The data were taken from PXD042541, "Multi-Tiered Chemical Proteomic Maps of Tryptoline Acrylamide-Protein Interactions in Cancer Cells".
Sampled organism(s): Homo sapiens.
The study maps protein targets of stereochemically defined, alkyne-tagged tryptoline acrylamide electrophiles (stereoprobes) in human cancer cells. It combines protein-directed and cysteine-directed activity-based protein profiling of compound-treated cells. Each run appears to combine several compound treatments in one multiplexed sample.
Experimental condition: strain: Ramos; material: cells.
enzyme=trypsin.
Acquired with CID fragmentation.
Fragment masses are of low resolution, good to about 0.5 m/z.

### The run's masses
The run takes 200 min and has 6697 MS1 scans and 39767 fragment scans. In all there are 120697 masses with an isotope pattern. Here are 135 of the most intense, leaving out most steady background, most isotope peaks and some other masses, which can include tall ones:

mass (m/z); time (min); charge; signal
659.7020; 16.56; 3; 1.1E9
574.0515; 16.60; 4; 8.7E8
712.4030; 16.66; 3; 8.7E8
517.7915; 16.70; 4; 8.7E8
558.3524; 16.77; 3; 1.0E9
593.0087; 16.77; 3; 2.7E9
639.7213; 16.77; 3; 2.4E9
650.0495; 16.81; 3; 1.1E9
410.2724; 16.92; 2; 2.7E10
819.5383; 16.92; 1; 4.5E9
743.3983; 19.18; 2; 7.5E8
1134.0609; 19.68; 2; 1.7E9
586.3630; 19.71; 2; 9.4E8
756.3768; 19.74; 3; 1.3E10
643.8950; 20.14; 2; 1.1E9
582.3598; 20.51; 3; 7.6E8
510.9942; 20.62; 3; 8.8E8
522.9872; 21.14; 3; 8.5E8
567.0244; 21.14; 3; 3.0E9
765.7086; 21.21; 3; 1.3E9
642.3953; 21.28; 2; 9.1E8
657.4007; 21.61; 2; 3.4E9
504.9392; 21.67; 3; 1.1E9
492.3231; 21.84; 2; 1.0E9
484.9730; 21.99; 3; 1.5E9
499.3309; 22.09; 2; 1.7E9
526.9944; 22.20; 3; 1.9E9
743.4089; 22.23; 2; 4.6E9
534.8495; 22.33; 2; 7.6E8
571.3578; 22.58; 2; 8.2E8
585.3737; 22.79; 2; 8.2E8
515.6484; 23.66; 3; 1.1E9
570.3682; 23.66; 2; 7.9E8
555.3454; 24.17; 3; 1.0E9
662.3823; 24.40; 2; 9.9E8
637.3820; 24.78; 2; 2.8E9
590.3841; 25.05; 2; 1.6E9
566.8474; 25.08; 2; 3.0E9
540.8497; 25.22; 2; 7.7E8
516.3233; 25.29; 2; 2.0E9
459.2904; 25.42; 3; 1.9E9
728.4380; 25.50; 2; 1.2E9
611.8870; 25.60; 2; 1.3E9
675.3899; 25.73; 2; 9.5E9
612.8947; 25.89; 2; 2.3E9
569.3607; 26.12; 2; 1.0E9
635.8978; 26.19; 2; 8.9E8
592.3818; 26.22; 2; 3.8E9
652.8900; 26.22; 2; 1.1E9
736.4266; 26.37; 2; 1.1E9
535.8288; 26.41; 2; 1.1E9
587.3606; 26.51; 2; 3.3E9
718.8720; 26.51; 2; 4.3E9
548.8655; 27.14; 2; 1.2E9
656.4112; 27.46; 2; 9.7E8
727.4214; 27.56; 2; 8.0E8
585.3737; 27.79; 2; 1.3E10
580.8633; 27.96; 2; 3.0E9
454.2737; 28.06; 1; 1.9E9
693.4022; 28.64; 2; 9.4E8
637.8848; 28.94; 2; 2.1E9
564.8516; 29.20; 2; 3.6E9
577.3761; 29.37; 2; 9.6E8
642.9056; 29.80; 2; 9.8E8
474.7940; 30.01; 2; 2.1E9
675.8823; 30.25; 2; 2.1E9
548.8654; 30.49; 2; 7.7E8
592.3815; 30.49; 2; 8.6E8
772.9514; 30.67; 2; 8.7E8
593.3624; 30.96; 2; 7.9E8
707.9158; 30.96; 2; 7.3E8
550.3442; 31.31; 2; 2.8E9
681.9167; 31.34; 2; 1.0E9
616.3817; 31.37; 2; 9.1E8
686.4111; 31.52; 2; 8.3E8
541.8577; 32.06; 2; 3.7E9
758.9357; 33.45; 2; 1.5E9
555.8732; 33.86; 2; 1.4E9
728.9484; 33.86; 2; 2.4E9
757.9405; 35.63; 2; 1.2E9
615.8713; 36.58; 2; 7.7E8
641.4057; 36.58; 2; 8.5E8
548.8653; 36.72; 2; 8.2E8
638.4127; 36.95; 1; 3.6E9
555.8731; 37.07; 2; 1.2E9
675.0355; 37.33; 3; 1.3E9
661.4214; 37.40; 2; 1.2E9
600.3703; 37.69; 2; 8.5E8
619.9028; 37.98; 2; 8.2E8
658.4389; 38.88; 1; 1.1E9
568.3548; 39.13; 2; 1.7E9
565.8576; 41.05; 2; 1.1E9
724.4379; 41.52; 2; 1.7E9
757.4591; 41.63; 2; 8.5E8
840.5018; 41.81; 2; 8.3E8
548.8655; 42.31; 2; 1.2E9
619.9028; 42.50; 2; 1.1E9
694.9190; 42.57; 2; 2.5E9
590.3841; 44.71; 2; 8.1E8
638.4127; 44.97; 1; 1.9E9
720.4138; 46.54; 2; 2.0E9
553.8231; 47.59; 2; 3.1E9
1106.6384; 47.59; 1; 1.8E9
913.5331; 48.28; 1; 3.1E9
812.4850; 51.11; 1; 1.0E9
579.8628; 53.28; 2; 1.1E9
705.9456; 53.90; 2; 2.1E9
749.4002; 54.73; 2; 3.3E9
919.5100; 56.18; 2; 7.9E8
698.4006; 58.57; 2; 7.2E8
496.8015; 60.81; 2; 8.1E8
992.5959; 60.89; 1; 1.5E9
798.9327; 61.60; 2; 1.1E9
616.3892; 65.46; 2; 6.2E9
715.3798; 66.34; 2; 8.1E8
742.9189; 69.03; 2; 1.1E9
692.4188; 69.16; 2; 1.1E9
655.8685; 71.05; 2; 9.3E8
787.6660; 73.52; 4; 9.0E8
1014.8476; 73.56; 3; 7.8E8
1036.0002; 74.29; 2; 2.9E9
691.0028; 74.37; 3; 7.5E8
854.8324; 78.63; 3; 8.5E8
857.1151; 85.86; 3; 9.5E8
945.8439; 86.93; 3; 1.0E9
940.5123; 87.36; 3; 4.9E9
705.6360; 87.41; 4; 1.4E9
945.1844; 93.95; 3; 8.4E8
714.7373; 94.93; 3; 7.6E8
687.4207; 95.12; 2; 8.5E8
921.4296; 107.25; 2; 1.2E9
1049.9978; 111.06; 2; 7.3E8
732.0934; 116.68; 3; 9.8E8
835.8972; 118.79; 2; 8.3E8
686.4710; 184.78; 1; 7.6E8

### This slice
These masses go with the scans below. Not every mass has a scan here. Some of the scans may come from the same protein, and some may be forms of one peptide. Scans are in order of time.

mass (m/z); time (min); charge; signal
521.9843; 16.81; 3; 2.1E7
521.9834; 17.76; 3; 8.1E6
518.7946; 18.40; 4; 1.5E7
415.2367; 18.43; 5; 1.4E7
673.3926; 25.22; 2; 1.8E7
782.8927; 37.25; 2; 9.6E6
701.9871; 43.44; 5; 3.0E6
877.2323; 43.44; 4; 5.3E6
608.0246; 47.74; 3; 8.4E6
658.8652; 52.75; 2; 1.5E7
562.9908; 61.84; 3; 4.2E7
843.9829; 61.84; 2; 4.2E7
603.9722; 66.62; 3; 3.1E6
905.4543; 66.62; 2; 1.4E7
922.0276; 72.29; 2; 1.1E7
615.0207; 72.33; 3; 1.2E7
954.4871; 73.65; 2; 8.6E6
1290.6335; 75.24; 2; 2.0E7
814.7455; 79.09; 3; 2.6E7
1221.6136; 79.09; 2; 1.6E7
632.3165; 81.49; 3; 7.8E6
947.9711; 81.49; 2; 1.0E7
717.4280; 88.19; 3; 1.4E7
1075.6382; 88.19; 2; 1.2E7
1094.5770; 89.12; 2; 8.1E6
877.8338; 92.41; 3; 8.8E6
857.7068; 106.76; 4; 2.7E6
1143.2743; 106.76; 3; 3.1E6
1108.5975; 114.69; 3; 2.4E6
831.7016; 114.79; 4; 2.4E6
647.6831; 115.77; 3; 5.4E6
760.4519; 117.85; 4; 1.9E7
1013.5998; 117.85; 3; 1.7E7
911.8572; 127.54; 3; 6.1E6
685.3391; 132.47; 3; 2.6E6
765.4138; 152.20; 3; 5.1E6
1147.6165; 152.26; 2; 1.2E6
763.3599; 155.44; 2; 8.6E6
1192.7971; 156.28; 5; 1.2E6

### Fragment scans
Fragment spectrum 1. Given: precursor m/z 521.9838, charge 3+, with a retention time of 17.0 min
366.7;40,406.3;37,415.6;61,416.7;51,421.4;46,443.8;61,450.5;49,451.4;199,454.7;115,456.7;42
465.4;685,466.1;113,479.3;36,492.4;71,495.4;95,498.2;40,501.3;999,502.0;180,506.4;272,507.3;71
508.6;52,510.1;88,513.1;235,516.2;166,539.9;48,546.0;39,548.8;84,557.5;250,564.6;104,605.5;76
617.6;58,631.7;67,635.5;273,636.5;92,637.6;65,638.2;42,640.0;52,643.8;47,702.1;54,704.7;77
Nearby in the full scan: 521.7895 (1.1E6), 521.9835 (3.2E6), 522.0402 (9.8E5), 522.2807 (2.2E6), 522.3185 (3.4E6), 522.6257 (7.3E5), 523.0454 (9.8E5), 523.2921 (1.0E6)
Top candidate: DSK[+304.2071]PPGNLK[+304.2071] (prob. 0.98)
Source protein: DNA-dependent protein kinase catalytic subunit (PRKDC, P78527)
Annotation:
y1 +K[+304.2071]	451.4
y2 +L	564.6
y6++	465.4
b3 +DSK[+304.2071]	635.5
b8++	557.5
parent-H2O+++	516.2
b3 isotope	636.5

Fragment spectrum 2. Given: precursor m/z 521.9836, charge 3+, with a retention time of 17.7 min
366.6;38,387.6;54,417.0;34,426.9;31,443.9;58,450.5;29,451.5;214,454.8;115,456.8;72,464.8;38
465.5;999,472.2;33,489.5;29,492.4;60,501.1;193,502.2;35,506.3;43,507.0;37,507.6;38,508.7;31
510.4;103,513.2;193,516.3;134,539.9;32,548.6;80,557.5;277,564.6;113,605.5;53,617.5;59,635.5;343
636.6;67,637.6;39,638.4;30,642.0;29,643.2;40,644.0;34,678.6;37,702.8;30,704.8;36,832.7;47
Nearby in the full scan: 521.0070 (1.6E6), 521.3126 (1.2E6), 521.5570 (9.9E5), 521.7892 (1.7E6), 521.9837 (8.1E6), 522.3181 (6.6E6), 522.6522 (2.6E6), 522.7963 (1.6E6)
The same precursor as scan 1. Shared peaks include scan 1's b3, b8++, y1, y2 and y6++.
Top candidate: DSK[+304.2071]PPGNLK[+304.2071] (prob. 0.95)
Source protein: DNA-dependent protein kinase catalytic subunit (PRKDC, P78527)
Annotation:
y1 +K[+304.2071]	451.5
y2 +L	564.6
y3 +N	678.6
y5 +PG	832.7
y5++	417.0
y6++ +P	465.5
y7+++ +K[+304.2071]	454.8
b3 +DSK[+304.2071]	635.5
b6++ +PPG	443.9
b7++ +N	501.1
b8++ +L	557.5
b3-H2O	617.5
b8-H2O++	548.6
parent-H2O+++	516.3
b3 isotope	636.6

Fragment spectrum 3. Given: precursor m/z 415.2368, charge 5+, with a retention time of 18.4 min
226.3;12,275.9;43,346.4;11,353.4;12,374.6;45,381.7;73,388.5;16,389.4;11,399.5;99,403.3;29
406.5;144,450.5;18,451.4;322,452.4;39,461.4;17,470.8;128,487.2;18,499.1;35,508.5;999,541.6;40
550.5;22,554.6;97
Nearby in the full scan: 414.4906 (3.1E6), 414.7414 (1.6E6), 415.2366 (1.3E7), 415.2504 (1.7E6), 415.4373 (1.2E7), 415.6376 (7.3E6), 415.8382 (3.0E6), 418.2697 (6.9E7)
Top candidate: [+304.2071]-GHDEREHPFLVK[+304.2071] (prob. 0.98)
Source protein: DNA-dependent protein kinase catalytic subunit (PRKDC, P78527)
Annotation:
y1 +K[+304.2071]	451.4
y2 +V	550.5
y2++	275.9
b9+++	470.8
b10+++ +L	508.5
y1 isotope	452.4

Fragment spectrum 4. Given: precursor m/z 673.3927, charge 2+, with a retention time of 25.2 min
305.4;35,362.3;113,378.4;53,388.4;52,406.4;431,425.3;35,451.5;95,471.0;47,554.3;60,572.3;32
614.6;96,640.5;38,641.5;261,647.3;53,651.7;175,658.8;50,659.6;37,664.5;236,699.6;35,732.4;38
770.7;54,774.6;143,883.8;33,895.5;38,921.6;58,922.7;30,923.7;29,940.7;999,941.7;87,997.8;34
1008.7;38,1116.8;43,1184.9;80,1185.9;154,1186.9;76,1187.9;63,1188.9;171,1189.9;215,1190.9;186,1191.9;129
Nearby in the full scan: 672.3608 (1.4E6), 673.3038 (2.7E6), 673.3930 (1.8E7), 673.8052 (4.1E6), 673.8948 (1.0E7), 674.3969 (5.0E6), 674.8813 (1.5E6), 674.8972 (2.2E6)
Top candidate: [+304.2071]-TPPVALNSSR (prob. 0.98)
Source protein: Serine/arginine repetitive matrix protein 2 (SRRM2, Q9UQ35)
Annotation:
y6	647.3
y9 +PPV	940.7
y9++	471.0
b1 +[+304.2071]-T	406.4
b4 +PPV	699.6
b5 +A	770.7
b6 +L	883.8
b7 +N	997.8
a1	378.4
a3	572.3
parent-H2O++	664.5
y9 isotope	941.7

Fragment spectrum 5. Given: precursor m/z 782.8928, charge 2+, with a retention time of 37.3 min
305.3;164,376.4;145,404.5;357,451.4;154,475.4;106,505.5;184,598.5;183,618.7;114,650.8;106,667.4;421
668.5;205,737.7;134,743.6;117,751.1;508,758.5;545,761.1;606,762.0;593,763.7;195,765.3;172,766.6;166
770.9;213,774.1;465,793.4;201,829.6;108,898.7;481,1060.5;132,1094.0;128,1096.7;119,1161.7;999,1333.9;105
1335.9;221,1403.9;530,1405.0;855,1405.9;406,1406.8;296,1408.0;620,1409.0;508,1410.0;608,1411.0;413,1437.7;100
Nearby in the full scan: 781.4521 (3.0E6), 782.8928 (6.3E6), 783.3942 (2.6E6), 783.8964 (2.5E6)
Top candidate: [+304.2071]-VTYTEFC[+57.0215]QGR (prob. 0.99)
Source protein: RNA N(6)-adenosine-methyltransferase METTL16 (METTL16, Q86W50)
Annotation:
y5	667.4
y8 +YTE	1060.5
y9 +T	1161.7
b1 +[+304.2071]-V	404.5
b2 +T	505.5
b5 +YTE	898.7
b8 +FC[+57.0215]Q	1333.9
a1	376.4
parent-H2O++	774.1

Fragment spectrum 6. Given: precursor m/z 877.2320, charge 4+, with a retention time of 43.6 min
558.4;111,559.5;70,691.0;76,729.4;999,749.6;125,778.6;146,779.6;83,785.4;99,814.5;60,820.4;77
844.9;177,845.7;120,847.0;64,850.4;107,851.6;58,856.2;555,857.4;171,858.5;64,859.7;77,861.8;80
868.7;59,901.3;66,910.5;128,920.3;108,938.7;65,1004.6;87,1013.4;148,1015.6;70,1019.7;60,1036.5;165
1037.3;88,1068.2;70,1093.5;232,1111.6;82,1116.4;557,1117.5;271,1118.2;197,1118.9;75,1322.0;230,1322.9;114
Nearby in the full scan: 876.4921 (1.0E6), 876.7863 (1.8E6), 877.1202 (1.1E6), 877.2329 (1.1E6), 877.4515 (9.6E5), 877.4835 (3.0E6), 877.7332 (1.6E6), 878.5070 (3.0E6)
Top candidate: [+304.2071]-LAMEPEETK[+304.2071]K[+304.2071]DPASQC[+57.0215]PTEK[+304.2071] (prob. 0.98)
Source protein: Transcription regulator protein BACH1 (BACH1, O14867)
Annotation:
y4	778.6
y5 +C[+57.0215]	938.7
y14+++	844.9
y16+++ +PE	920.3
b4	749.6
b10+++	691.0
b11++ +D	1093.5
b11+++	729.4
b13+++ +PA	785.4
b16+++ +SQC[+57.0215]	910.5
y9 or y15-H2O++	1322.0
y4 isotope	779.6

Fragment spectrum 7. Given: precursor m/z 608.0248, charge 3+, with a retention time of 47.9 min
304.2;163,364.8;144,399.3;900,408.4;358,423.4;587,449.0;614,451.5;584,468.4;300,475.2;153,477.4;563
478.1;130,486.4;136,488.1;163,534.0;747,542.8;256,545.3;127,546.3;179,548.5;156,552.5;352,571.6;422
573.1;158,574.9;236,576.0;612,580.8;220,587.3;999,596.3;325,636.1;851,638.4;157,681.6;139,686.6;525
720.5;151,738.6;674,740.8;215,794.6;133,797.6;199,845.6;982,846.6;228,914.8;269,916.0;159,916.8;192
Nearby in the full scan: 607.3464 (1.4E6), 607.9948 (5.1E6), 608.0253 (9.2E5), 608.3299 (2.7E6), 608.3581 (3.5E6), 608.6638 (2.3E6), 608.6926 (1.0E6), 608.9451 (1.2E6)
Top candidate: [+304.2071]-DHILSTLGETK[+304.2071] (prob. 0.99)
Source protein: Transcription regulator protein BACH1 (BACH1, O14867)
Annotation:
y1 +K[+304.2071]	451.5
y2 +T	552.5
y3 +E	681.6
y4 +G	738.6
b6++	486.4
b7++ +L	542.8
b8++ +G	571.6
b9++ +E	636.1
b10++ +T	686.6
y4-H2O	720.5

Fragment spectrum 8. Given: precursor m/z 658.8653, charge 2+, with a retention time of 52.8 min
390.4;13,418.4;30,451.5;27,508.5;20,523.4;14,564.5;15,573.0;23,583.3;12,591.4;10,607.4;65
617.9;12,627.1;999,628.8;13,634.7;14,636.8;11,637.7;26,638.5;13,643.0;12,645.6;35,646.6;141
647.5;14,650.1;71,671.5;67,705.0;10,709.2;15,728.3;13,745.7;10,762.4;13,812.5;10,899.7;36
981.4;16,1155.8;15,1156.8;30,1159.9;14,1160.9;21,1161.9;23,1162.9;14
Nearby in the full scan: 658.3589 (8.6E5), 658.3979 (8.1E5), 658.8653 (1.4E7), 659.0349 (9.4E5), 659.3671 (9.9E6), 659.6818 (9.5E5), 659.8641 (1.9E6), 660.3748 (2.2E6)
Top candidate: no reliable match

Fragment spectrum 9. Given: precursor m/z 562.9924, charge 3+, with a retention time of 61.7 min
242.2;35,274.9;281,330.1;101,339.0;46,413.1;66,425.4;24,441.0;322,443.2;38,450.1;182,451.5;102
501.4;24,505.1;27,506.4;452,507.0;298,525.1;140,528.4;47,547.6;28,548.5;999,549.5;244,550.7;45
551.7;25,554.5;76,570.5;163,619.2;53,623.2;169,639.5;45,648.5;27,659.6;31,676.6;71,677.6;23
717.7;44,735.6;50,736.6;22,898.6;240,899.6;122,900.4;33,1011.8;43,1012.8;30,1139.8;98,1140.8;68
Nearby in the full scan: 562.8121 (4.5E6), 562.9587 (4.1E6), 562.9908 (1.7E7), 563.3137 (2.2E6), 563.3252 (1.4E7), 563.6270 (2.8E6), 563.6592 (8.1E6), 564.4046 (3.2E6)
Top candidate: [+304.2071]-DVESYLQPK[+304.2071] (prob. 0.98)
Source protein: PIN2/TERF1-interacting telomerase inhibitor 1 (PINX1, Q96BK5)
Annotation:
y1 +K[+304.2071]	451.5
y2 +P	548.5
y2++	274.9
y3 +Q	676.6
y3++	339.0
b3 +[+304.2071]-DVE	648.5
b4 +S	735.6
b5 +Y	898.6
b5++	450.1
b6 +L	1011.8
b6++	506.4
b7 +Q	1139.8
b7++	570.5
b8++ +P	619.2
y3-NH3	659.6
b2-H2O	501.4
b5-H2O++	441.0
y2 isotope	549.5
y3 isotope	677.6
b4 isotope	736.6
b5 isotope	899.6
b6 isotope	1012.8
b7 isotope	1140.8

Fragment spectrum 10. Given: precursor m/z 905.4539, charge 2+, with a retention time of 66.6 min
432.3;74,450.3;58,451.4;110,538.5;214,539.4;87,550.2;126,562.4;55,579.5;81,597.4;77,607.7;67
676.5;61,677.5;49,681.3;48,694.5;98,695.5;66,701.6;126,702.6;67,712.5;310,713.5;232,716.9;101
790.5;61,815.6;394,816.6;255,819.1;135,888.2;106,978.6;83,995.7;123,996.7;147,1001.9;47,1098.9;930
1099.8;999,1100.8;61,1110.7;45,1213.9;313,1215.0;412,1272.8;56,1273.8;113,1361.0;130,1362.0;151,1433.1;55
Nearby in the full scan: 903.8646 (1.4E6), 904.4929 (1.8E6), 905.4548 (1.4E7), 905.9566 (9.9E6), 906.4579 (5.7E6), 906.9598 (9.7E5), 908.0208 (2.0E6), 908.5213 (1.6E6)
Top candidate: SSGFAFDPSVNYSK[+304.2071] (prob. 0.99)
Source protein: E3 ubiquitin-protein ligase TRIM22 (TRIM22, Q8IYM9)
Annotation:
y1 +K[+304.2071]	451.4
y2 +S	538.5
y3 +Y	701.6
y4 +N	815.6
y6 +SV	1001.9
y7 +P	1098.9
y7++	550.2
y8 +D	1213.9
y8++	607.7
y9 +F	1361.0
y10++ +A	716.9
b5	450.3
b6 +F	597.4
b7 +D	712.5
b10 +PSV	995.7
b12 +NY	1272.8
b5-H2O	432.3
b6-H2O	579.5
b7-H2O	694.5
b10-NH3	978.6
y2 isotope	539.4
y3 isotope	702.6
y4 isotope	816.6

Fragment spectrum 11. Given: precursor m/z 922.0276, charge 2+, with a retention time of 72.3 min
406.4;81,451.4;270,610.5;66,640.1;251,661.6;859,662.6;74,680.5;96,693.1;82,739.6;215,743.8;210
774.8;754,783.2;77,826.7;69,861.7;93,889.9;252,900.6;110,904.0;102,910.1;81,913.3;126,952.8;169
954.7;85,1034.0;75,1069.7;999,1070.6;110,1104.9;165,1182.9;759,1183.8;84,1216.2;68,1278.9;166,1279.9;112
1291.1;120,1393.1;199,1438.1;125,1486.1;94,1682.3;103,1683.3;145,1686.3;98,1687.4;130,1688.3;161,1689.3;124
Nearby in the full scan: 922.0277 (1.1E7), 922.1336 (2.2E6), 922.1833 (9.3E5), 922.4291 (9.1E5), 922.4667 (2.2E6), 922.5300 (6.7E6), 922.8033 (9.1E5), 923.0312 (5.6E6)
Top candidate: [+304.2071]-TFGESQDLPLK[+304.2071] (prob. 0.99)
Source protein: Transcription regulator protein BACH1 (BACH1, O14867)
Annotation:
y1 +K[+304.2071]	451.4
y3 +PL	661.6
y4 +L	774.8
y5 +D	889.9
y7 +SQ	1104.9
y9 +GE	1291.1
y10 +F	1438.1
b1 +[+304.2071]-T	406.4
b3 +FG	610.5
b4 +E	739.6
b5 +S	826.7
b6 +Q	954.7
b7 +D	1069.7
b8 +L	1182.9
b9 +P	1279.9
b10 +L	1393.1
parent-H2O++	913.3
y3 isotope	662.6
b7 isotope	1070.6
b8 isotope	1183.8

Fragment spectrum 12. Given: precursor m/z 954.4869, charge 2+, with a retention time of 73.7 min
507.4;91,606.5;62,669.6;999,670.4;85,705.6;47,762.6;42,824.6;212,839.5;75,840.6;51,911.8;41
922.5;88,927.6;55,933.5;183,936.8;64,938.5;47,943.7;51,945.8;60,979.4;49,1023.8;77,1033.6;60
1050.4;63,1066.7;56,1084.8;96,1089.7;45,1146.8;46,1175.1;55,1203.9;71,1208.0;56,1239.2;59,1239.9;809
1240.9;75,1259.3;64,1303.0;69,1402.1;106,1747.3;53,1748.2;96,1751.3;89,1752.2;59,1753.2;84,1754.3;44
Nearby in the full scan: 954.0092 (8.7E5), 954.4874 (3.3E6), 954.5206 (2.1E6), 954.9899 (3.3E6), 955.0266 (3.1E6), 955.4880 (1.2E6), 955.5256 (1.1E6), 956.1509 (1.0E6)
Top candidate: [+304.2071]-C[+57.0215]LMDQATDPNILGR (prob. 0.60) / another sequence or form (prob. 0.40)
Source protein: DNA-dependent protein kinase catalytic subunit (PRKDC, P78527), if the peptide is right
Annotation:
y6	669.6
y10	1084.8
b4	824.6
b6 +QA	1023.8
b8 +TD	1239.9
y10-H2O	1066.7
parent-H2O++	945.8
y6 isotope	670.4
b8 isotope	1240.9

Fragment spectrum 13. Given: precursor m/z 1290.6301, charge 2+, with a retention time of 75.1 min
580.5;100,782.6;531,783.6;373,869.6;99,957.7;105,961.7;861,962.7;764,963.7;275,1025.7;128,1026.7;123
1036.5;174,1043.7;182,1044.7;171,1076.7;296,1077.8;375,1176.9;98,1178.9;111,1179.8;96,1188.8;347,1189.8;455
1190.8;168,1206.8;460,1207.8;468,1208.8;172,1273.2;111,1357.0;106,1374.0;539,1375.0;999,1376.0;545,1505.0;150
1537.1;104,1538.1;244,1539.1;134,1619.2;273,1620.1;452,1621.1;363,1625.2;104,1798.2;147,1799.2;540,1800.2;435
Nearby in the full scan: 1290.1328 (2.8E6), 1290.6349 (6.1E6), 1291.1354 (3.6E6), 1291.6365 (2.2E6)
Top candidate: [+304.2071]-FQSDSSSYPTVDSNSLLGQSR with an M+1 precursor (prob. 0.40) / [+304.2071]-FQSDSSSYPTVDSN[+0.9840]SLLGQSR (prob. 0.15) / [+304.2071]-FQSDSSSYPTVDSNSLLGQ[+0.9840]SR (prob. 0.15) / [+304.2071]-FQ[+0.9840]SDSSSYPTVDSNSLLGQSR (prob. 0.05) / another sequence or form (prob. 0.25)
Source protein: Serine/arginine repetitive matrix protein 2 (SRRM2, Q9UQ35), if the peptide is right
Annotation for the first candidate:
y9	961.7
y10 +D	1076.7
y13 +PTV	1374.0
y14 +Y	1537.1
y17 +SSS	1798.2
b2 +[+304.2071]-FQ	580.5
b4 +SD	782.6
b5 +S	869.6
b7 +SS	1043.7
b8 +Y	1206.8
b7-H2O	1025.7
b8-H2O	1188.8
b8-NH3	1189.8
a8	1178.9
b8-NH3 isotope	1190.8

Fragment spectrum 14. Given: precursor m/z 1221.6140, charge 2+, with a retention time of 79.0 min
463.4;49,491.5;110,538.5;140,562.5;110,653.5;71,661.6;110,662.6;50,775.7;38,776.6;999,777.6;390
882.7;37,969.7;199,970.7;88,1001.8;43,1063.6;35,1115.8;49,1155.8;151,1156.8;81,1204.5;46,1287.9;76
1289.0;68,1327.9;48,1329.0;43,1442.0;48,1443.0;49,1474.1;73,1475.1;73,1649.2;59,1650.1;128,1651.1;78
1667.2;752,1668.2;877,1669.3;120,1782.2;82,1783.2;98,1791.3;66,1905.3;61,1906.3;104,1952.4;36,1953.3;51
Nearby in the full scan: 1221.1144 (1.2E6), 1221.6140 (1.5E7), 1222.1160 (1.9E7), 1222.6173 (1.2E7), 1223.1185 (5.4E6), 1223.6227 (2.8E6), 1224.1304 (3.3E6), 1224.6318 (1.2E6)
Top candidate: [+304.2071]-WAVDPQNTAWSNDDSK[+304.2071] (prob. 0.99)
Source protein: PIN2/TERF1-interacting telomerase inhibitor 1 (PINX1, Q96BK5)
Annotation:
y2 +SK[+304.2071]	538.5
y3 +D	653.5
y5 +ND	882.7
y6 +S	969.7
y7 +W	1155.8
y9 +TA	1327.9
y10 +N	1442.0
y12 +PQ	1667.2
y13 +D	1782.2
b1 +[+304.2071]-W	491.5
b2 +A	562.5
b3 +V	661.6
b4 +D	776.6
b6 +PQ	1001.8
b7 +N	1115.8
b9 +TA	1287.9
b10 +W	1474.1
b14	1905.3
y12-NH3	1650.1
a1	463.4
b3 isotope	662.6
b4 isotope	777.6
y6 isotope	970.7
y7 isotope	1156.8
b9 isotope	1289.0
y9 isotope	1329.0
y10 isotope	1443.0
b10 isotope	1475.1
y12-NH3 isotope	1651.1
y12 isotope	1668.2
y13 isotope	1783.2

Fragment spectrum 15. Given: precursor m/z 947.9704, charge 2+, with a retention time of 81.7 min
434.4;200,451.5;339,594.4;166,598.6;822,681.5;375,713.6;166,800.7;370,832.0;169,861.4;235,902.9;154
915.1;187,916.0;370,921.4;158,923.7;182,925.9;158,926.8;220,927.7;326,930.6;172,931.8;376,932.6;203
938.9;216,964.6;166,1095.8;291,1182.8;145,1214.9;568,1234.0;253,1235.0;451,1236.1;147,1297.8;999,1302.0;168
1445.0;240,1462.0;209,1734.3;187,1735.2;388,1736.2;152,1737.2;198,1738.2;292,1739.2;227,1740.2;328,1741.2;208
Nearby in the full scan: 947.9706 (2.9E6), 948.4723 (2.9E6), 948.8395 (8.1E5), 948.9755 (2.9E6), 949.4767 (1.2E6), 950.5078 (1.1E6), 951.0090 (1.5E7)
Top candidate: [+304.2071]-EC[+57.0215]SPWMSDFK[+304.2071] (prob. 0.99)
Source protein: DNA-dependent protein kinase catalytic subunit (PRKDC, P78527)
Annotation:
y1 +K[+304.2071]	451.5
y2 +F	598.6
y3 +D	713.6
y4 +S	800.7
y5 +M	931.8
y7 +PW	1214.9
y8 +S	1302.0
y9 +C[+57.0215]	1462.0
b1 +[+304.2071]-E	434.4
b2 +C[+57.0215]	594.4
b3 +S	681.5
b5 +PW	964.6
b6 +M	1095.8
b7 +S	1182.8
b8 +D	1297.8
b9 or y9-NH3	1445.0
y5 isotope	932.6

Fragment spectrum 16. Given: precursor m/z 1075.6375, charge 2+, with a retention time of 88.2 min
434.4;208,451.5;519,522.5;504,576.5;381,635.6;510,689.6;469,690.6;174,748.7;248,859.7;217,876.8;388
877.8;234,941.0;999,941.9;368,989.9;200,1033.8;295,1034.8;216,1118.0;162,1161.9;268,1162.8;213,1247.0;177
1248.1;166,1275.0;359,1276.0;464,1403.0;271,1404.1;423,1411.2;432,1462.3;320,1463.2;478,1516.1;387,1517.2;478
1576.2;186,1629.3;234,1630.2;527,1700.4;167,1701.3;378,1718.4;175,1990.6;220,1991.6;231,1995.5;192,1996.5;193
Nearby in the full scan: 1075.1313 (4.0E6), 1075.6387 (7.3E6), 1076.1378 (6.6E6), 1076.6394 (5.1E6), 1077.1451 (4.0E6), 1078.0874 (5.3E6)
Top candidate: [+304.2071]-EAALSQEQIQILAK[+304.2071] (prob. 0.99)
Source protein: Transcription regulator protein BACH1 (BACH1, O14867)
Annotation:
y1 +K[+304.2071]	451.5
y2 +A	522.5
y3 +L	635.6
y5 +QI	876.8
y6 +I	989.9
y7 +Q	1118.0
y8 +E	1247.0
y10 +SQ	1462.3
b1 +[+304.2071]-E	434.4
b3 +AA	576.5
b4 +L	689.6
b7 +SQE	1033.8
b8 +Q	1161.9
b9 +I	1275.0
b10 +Q	1403.0
b11 +I	1516.1
b12 +L	1629.3
y4 or a5	748.7
b13 or y13-NH3	1700.4
b4 isotope	690.6
y5 isotope	877.8
b7 isotope	1034.8
b8 isotope	1162.8
y8 isotope	1248.1

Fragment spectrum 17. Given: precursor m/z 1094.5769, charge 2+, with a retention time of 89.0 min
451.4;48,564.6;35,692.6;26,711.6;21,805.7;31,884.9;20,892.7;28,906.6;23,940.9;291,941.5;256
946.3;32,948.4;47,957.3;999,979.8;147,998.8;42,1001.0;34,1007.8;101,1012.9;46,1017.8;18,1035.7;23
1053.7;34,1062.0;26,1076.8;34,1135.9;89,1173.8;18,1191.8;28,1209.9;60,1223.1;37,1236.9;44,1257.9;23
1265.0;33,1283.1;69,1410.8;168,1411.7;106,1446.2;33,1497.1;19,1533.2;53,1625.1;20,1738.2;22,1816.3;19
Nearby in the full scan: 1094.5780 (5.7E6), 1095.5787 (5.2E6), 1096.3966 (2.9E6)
Top candidate: SSTPPGESYFGVSSLQLK[+304.2071] (prob. 0.99)
Source protein: Serine/arginine repetitive matrix protein 2 (SRRM2, Q9UQ35)
Annotation:
y1 +K[+304.2071]	451.4
y2 +L	564.6
y3 +Q	692.6
y4 +L	805.7
y5 +S	892.7
y6 +S	979.8
y8 +GV	1135.9
y9 +F	1283.1
y10 +Y	1446.2
y11 +S	1533.2
y14 +PGE	1816.3
y15++ +P	957.3
y16++ +T	1007.8
b9	906.6
b10 +F	1053.7
b12 +GV	1209.9
b16	1625.1
b17 +L	1738.2
y7-NH3	1062.0
y9-H2O	1265.0
y15-H2O++	948.4
y16-H2O++	998.8
b10-H2O	1035.7
b12-H2O	1191.8

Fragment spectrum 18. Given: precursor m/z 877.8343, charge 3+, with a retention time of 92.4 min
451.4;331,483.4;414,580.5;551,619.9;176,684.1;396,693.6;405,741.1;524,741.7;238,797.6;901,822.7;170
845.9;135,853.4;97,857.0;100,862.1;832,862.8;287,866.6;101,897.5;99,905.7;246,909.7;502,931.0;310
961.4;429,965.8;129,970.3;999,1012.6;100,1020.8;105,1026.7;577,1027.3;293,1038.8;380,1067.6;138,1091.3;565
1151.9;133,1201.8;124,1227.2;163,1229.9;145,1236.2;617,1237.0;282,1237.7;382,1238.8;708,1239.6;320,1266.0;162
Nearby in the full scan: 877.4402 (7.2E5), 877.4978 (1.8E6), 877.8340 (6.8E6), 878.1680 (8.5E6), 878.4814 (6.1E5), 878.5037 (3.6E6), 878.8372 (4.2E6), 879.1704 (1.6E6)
Top candidate: [+304.2071]-K[+304.2071]LDC[+57.0215]IQNLESEIEK[+304.2071] (prob. 0.99)
Source protein: Transcription regulator protein BACH1 (BACH1, O14867)
Annotation:
y1 +K[+304.2071]	451.4
y2 +E	580.5
y3 +I	693.6
y5 +SE	909.7
y6 +E	1038.8
y7 +L	1151.9
y8 +N	1266.0
b3 +[+304.2071]-K[+304.2071]LD	965.8
b3++	483.4
b5 +C[+57.0215]I	1238.8
b5++	619.9
b6++ +Q	684.1
b7++ +N	741.1
b8++ +L	797.6
b9++ +E	862.1
b10++ +S	905.7
b11++ +E	970.3
b12++ +I	1026.7
b13++ +E	1091.3
y6-H2O	1020.8
b9-H2O++	853.4
b11-H2O++	961.4
y4 or a2	822.7
b5 isotope	1239.6

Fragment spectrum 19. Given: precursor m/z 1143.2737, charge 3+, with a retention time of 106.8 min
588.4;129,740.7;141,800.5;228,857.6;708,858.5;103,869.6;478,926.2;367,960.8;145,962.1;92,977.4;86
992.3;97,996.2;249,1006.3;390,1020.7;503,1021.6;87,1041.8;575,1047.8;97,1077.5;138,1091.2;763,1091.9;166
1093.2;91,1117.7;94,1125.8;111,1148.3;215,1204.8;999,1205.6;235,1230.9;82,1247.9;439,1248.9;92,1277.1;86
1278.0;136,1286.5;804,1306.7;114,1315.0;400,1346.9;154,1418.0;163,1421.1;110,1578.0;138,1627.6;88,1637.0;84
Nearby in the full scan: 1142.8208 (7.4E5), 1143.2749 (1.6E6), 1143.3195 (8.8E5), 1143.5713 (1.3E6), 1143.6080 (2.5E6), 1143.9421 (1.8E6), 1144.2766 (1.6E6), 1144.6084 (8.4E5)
Top candidate: [+304.2071]-EK[+304.2071]ITAQSIEELC[+57.0215]AVNLYGPDAQVDR (prob. 0.99)
Source protein: DNA-dependent protein kinase catalytic subunit (PRKDC, P78527)
Annotation:
y5	588.4
y7 +PD	800.5
y8 +G	857.6
y9 +Y	1020.7
y11 +NL	1247.9
y12 +V	1346.9
y13 +A	1418.0
y14 +C[+57.0215]	1578.0
b8++	740.7
b10++ +EE	869.6
b11++ +L	926.2
b12++ +C[+57.0215]	1006.3
b13++ +A	1041.8
b14++ +V	1091.2
b15++ +N	1148.3
b16++ +L	1204.8
b17++ +Y	1286.5
b18++ +G	1315.0
b20++ +PD	1421.1
b24++	1627.6
y11-NH3	1230.9
y8 isotope	858.5
y9 isotope	1021.6
y11 isotope	1248.9

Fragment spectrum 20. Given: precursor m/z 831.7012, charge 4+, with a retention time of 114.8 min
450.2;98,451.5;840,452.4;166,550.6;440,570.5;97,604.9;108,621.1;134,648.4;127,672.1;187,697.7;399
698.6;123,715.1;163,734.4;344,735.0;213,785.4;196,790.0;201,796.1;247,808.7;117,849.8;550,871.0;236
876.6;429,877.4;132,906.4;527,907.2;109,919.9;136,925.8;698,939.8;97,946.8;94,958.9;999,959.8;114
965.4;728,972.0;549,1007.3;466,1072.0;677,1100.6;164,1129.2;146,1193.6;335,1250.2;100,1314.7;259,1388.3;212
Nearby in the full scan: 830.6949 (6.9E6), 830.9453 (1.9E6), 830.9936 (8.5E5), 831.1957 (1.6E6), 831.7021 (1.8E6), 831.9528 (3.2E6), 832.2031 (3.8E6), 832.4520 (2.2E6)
Top candidate: [+304.2071]-RPPPSSVNTGGITEIMAEGGELEFVK[+304.2071] (prob. 0.99)
Source protein: RNA N(6)-adenosine-methyltransferase METTL16 (METTL16, Q86W50)
Annotation:
y1 +K[+304.2071]	451.5
y2 +V	550.6
y3 +F	697.7
y5 +LE	939.8
b8++	570.5
b9++ +T	621.1
b13++	785.4
b14++ +E	849.8
b15++ +I	906.4
b16++ +M	972.0
b17++ +A	1007.3
b18++ +E	1072.0
b21++ +GGE	1193.6
b23++ +LE	1314.7
y4-H2O	808.7
y1 isotope	452.4
y3 isotope	698.6

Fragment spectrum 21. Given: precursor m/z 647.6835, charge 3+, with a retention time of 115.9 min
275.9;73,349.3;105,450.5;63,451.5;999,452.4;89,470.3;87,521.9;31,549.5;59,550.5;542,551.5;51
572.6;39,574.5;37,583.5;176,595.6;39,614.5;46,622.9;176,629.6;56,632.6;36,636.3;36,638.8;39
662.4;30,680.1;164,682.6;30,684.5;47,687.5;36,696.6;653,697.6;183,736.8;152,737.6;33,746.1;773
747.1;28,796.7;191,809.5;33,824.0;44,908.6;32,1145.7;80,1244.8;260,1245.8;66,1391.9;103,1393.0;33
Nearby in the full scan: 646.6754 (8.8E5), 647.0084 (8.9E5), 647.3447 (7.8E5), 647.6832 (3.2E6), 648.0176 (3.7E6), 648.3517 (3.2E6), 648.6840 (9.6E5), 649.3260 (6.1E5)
Top candidate: SDPGLLTNTMDVFVK[+304.2071] (prob. 0.99)
Source protein: DNA-dependent protein kinase catalytic subunit (PRKDC, P78527)
Annotation:
y1 +K[+304.2071]	451.5
y2 +V	550.5
y2++	275.9
y3 +F	697.6
y3++	349.3
y4 +V	796.7
y6++ +MD	521.9
y7++ +T	572.6
y8++ +N	629.6
y9++ +T	680.1
y10++ +L	736.8
b5	470.3
b6 +L	583.5
b7 +T	684.5
b9++ +NT	450.5
b11 +MD	1145.7
b12 +V	1244.8
b12++	622.9
b13 +F	1391.9
b13++	696.6
b14++ +V	746.1
b13-H2O++	687.5
y1 isotope	452.4
y2 isotope	551.5
b12 isotope	1245.8
b13 isotope	1393.0

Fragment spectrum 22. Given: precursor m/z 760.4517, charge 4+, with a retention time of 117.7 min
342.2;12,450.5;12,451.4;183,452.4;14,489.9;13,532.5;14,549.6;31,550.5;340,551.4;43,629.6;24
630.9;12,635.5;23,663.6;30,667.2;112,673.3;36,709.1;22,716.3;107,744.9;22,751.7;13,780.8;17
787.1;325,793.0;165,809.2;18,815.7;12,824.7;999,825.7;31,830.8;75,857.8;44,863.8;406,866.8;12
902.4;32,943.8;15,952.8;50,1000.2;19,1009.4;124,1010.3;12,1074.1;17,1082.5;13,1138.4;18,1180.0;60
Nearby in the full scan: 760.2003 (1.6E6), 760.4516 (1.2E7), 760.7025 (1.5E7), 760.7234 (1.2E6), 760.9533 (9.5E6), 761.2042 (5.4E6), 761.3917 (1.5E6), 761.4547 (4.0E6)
Top candidate: [+304.2071]-LQK[+304.2071]PVEIAEDATLEETLVK[+304.2071] (prob. 0.99)
Source protein: PIN2/TERF1-interacting telomerase inhibitor 1 (PINX1, Q96BK5)
Annotation:
y1 +K[+304.2071]	451.4
y2 +V	550.5
y3 +L	663.6
b7++	709.1
b8++ +A	744.9
b11++ +EDA	902.4
b12++ +T	952.8
b13++ +L	1009.4
b10-H2O++	857.8
y1 isotope	452.4
y2 isotope	551.4

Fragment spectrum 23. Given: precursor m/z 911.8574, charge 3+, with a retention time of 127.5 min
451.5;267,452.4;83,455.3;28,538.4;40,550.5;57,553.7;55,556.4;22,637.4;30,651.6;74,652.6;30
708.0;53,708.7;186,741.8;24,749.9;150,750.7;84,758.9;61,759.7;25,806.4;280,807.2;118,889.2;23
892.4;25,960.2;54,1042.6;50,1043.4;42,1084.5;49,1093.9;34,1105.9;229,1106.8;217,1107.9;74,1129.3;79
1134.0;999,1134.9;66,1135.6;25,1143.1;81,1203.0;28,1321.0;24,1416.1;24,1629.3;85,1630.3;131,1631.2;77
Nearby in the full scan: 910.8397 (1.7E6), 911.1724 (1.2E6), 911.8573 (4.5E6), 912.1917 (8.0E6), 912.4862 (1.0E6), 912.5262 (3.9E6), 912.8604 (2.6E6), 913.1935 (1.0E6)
Top candidate: [+304.2071]-IVGQADGELNITLPEEVTVK[+304.2071] (prob. 0.90)
Source protein: Transcription regulator protein BACH1 (BACH1, O14867)
Annotation:
y1 +K[+304.2071]	451.5
y2 +V	550.5
y3 +T	651.6
y4 +V	750.7
y7 +PEE	1105.9
y7++	553.7
y10-NH3	1416.1
b12-H2O++	749.9
b13-H2O++	806.4
y1 isotope	452.4
y3 isotope	652.6

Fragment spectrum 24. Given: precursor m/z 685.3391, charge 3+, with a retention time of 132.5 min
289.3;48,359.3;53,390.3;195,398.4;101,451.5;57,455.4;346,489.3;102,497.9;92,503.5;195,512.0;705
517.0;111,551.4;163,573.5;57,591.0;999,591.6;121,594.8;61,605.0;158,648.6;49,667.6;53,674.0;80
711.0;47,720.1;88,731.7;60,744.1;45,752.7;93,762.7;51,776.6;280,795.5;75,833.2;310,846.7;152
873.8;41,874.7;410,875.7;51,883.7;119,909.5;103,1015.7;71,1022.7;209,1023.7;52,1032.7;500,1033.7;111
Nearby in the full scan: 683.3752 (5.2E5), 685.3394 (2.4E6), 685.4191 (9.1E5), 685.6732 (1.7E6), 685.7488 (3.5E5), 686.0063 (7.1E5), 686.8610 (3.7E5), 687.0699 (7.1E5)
Top candidate: [+304.2071]-MDPM[+15.9949]NIWDDIITNR (prob. 0.75) / [+304.2071]-M[+15.9949]DPMNIWDDIITNR (prob. 0.20)
Localization is not certain.
Source protein: DNA-dependent protein kinase catalytic subunit (PRKDC, P78527)
Annotation for the first candidate:
y2 +NR	289.3
y3 +T	390.3
y4 +I	503.5
y6 +DI	731.7
y7 +D	846.7
y8 +W	1032.7
y8++	517.0
y9++ +I	573.5
y12++ +PM[+15.9949]N	752.7
b2 +[+304.2071]-MD	551.4
b3 +P	648.6
b4 +M[+15.9949]	795.5
b4++	398.4
b5 +N	909.5
b5++	455.4
b6 +I	1022.7
b6++	512.0
b7++ +W	605.0
b9++ +DD	720.1
b10++ +I	776.6
b11++ +I	833.2
b12++ +T	883.7
y8-NH3	1015.7
b9-H2O++	711.0
b12-H2O++	874.7
b6 isotope	1023.7
y8 isotope	1033.7

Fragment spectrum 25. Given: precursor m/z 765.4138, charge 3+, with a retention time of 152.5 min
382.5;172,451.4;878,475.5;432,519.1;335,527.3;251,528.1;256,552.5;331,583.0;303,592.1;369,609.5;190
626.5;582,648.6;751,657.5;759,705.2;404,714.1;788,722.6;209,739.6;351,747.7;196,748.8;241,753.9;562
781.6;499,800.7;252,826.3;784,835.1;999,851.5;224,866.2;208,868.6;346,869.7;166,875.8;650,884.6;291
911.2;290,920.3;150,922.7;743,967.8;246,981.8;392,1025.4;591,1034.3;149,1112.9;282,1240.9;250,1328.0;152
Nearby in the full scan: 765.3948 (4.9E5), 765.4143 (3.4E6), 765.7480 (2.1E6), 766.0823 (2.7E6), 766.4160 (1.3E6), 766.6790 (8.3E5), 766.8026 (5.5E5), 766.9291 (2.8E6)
Top candidate: NLDLAVLELMQSSVDNTK[+304.2071] (prob. 0.99)
Source protein: DNA-dependent protein kinase catalytic subunit (PRKDC, P78527)
Annotation:
y1 +K[+304.2071]	451.4
y2 +T	552.5
y4 +DN	781.6
y7++ +SSV	528.1
y8++ +Q	592.1
y9++ +M	657.5
y10++ +L	714.1
y12++ +LE	835.1
y13++ +V	884.6
y14++ +A	920.3
y16++ +DL	1034.3
b5	527.3
b6 +V	626.5
b7 +L	739.6
b8 +E	868.6
b9 +L	981.8
b10 +M	1112.9
b11 +Q	1240.9
b17++	922.7
y14-H2O++	911.2
b6-NH3	609.5
b7-NH3	722.6
b8-NH3	851.5
b14-H2O++	748.8
y15-H2O++ or y6	967.8
b8 isotope	869.7

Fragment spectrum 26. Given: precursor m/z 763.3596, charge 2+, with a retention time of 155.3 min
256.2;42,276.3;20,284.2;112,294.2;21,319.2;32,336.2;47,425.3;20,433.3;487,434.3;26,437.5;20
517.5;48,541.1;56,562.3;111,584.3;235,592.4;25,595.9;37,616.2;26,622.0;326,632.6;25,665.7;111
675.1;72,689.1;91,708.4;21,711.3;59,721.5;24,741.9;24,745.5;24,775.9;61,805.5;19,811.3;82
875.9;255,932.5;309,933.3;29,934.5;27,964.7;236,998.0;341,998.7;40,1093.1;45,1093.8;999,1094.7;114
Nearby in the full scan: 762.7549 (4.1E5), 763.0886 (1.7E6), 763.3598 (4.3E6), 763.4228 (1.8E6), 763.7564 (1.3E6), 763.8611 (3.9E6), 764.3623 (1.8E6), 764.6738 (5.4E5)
Top candidate: [+304.2071]-TWEGWEPWM (prob. 0.99)
Source protein: DNA-dependent protein kinase catalytic subunit (PRKDC, P78527)
Annotation:
y2 +WM	336.2
y3 +P	433.3
y4 +E	562.3
y6 +GW	805.5
b2 +[+304.2071]-TW	592.4
b3 +E	721.5
b5 +GW	964.7
b6 +E	1093.8
y2-NH3	319.2
y3 isotope	434.3
b6 isotope	1094.7

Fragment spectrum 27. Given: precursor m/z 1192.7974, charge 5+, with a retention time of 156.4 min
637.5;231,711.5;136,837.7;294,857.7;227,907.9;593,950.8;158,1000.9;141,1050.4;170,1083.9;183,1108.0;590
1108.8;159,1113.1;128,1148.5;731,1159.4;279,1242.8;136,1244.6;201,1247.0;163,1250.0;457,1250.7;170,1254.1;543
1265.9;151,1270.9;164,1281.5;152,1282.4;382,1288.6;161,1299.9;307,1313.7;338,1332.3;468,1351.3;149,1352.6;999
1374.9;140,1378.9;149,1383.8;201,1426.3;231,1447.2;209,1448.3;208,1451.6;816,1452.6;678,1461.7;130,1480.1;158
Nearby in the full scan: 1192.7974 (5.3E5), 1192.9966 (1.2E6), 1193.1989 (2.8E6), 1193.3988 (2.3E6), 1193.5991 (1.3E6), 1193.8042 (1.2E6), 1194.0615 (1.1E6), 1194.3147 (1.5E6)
Top candidate: [+304.2071]-QYDEALNK[+304.2071]QDWVDGEPTEAEK[+304.2071]DFWELASLDC[+57.0215]YNHLAEWK[+304.2071] (prob. 0.90)
Source protein: DNA-dependent protein kinase catalytic subunit (PRKDC, P78527)
Annotation:
y2 +WK[+304.2071]	637.5
y4 +AE	837.7
y26+++	1250.0
b3 +[+304.2071]-QYD	711.5
b10++	907.9
b11++ +W	1000.9
b12++ +V	1050.4
b13++ +D	1108.0
b17++	1299.9

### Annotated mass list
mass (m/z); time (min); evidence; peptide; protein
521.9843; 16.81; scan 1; DSK[+304.2071]PPGNLK[+304.2071]; PRKDC
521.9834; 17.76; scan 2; DSK[+304.2071]PPGNLK[+304.2071]; PRKDC
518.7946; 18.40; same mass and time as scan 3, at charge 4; [+304.2071]-GHDEREHPFLVK[+304.2071]; PRKDC
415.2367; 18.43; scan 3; [+304.2071]-GHDEREHPFLVK[+304.2071]; PRKDC
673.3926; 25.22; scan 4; [+304.2071]-TPPVALNSSR; SRRM2
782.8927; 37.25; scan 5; [+304.2071]-VTYTEFC[+57.0215]QGR; METTL16
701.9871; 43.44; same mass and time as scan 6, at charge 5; [+304.2071]-LAMEPEETK[+304.2071]K[+304.2071]DPASQC[+57.0215]PTEK[+304.2071]; BACH1
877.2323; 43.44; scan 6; [+304.2071]-LAMEPEETK[+304.2071]K[+304.2071]DPASQC[+57.0215]PTEK[+304.2071]; BACH1
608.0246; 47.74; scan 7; [+304.2071]-DHILSTLGETK[+304.2071]; BACH1
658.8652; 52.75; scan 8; no label; -
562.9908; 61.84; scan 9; [+304.2071]-DVESYLQPK[+304.2071]; PINX1
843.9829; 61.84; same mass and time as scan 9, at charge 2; [+304.2071]-DVESYLQPK[+304.2071]; PINX1
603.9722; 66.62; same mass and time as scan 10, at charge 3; SSGFAFDPSVNYSK[+304.2071]; TRIM22
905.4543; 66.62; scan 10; SSGFAFDPSVNYSK[+304.2071]; TRIM22
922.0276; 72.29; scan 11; [+304.2071]-TFGESQDLPLK[+304.2071]; BACH1
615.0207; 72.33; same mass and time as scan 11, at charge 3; [+304.2071]-TFGESQDLPLK[+304.2071]; BACH1
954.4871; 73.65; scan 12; [+304.2071]-C[+57.0215]LMDQATDPNILGR (uncertain); PRKDC, if the peptide is right
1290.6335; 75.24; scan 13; [+304.2071]-FQSDSSSYPTVDSNSLLGQSR with an M+1 precursor (only a guess); SRRM2, if the peptide is right
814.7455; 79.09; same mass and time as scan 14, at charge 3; [+304.2071]-WAVDPQNTAWSNDDSK[+304.2071]; PINX1
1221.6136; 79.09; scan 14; [+304.2071]-WAVDPQNTAWSNDDSK[+304.2071]; PINX1
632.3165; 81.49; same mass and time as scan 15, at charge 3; [+304.2071]-EC[+57.0215]SPWMSDFK[+304.2071]; PRKDC
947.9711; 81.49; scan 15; [+304.2071]-EC[+57.0215]SPWMSDFK[+304.2071]; PRKDC
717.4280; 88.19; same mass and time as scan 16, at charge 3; [+304.2071]-EAALSQEQIQILAK[+304.2071]; BACH1
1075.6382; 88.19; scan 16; [+304.2071]-EAALSQEQIQILAK[+304.2071]; BACH1
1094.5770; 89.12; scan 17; SSTPPGESYFGVSSLQLK[+304.2071]; SRRM2
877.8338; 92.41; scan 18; [+304.2071]-K[+304.2071]LDC[+57.0215]IQNLESEIEK[+304.2071]; BACH1
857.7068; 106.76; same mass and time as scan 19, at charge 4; [+304.2071]-EK[+304.2071]ITAQSIEELC[+57.0215]AVNLYGPDAQVDR; PRKDC
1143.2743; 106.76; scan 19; [+304.2071]-EK[+304.2071]ITAQSIEELC[+57.0215]AVNLYGPDAQVDR; PRKDC
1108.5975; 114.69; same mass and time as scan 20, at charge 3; [+304.2071]-RPPPSSVNTGGITEIMAEGGELEFVK[+304.2071]; METTL16
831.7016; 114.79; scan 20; [+304.2071]-RPPPSSVNTGGITEIMAEGGELEFVK[+304.2071]; METTL16
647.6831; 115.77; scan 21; SDPGLLTNTMDVFVK[+304.2071]; PRKDC
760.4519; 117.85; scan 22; [+304.2071]-LQK[+304.2071]PVEIAEDATLEETLVK[+304.2071]; PINX1
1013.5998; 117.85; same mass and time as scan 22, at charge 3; [+304.2071]-LQK[+304.2071]PVEIAEDATLEETLVK[+304.2071]; PINX1
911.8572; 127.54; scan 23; [+304.2071]-IVGQADGELNITLPEEVTVK[+304.2071]; BACH1
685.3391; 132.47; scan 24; [+304.2071]-MDPM[+15.9949]NIWDDIITNR (site uncertain); PRKDC
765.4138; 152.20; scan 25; NLDLAVLELMQSSVDNTK[+304.2071]; PRKDC
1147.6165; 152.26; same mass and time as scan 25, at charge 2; NLDLAVLELMQSSVDNTK[+304.2071]; PRKDC
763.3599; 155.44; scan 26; [+304.2071]-TWEGWEPWM; PRKDC
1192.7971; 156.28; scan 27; [+304.2071]-QYDEALNK[+304.2071]QDWVDGEPTEAEK[+304.2071]DFWELASLDC[+57.0215]YNHLAEWK[+304.2071]; PRKDC

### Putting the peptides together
- Scans 1, 2, 3, 15, 19, 21, 24, 25, 26 and 27: 9 peptides of DNA-dependent protein kinase catalytic subunit (PRKDC, P78527). These scans cover residues 1421-1445, 1574-1591, 2971-3009, 3173-3186, 3673-3691, 3742-3753, 3993-4007 and 4120-4128 of its 4128 residues. Scan 12 may belong here too.
- Scans 4 and 17: 2 peptides of Serine/arginine repetitive matrix protein 2 (SRRM2, Q9UQ35). These scans cover residues 1041-1058 and 2104-2113 of its 2752 residues. Scan 13 may belong here too.
- Scans 5 and 20: 2 peptides of RNA N(6)-adenosine-methyltransferase METTL16 (METTL16, Q86W50). These scans cover residues 204-229 and 270-279 of its 562 residues.
- Scans 6, 7, 11, 16, 18 and 23: 6 peptides of Transcription regulator protein BACH1 (BACH1, O14867). These scans cover residues 63-82, 284-303, 360-370, 578-591, 604-614 and 627-640 of its 736 residues.
- Scans 9, 14 and 22: 3 peptides of PIN2/TERF1-interacting telomerase inhibitor 1 (PINX1, Q96BK5). These scans cover residues 13-28, 223-231 and 302-320 of its 328 residues.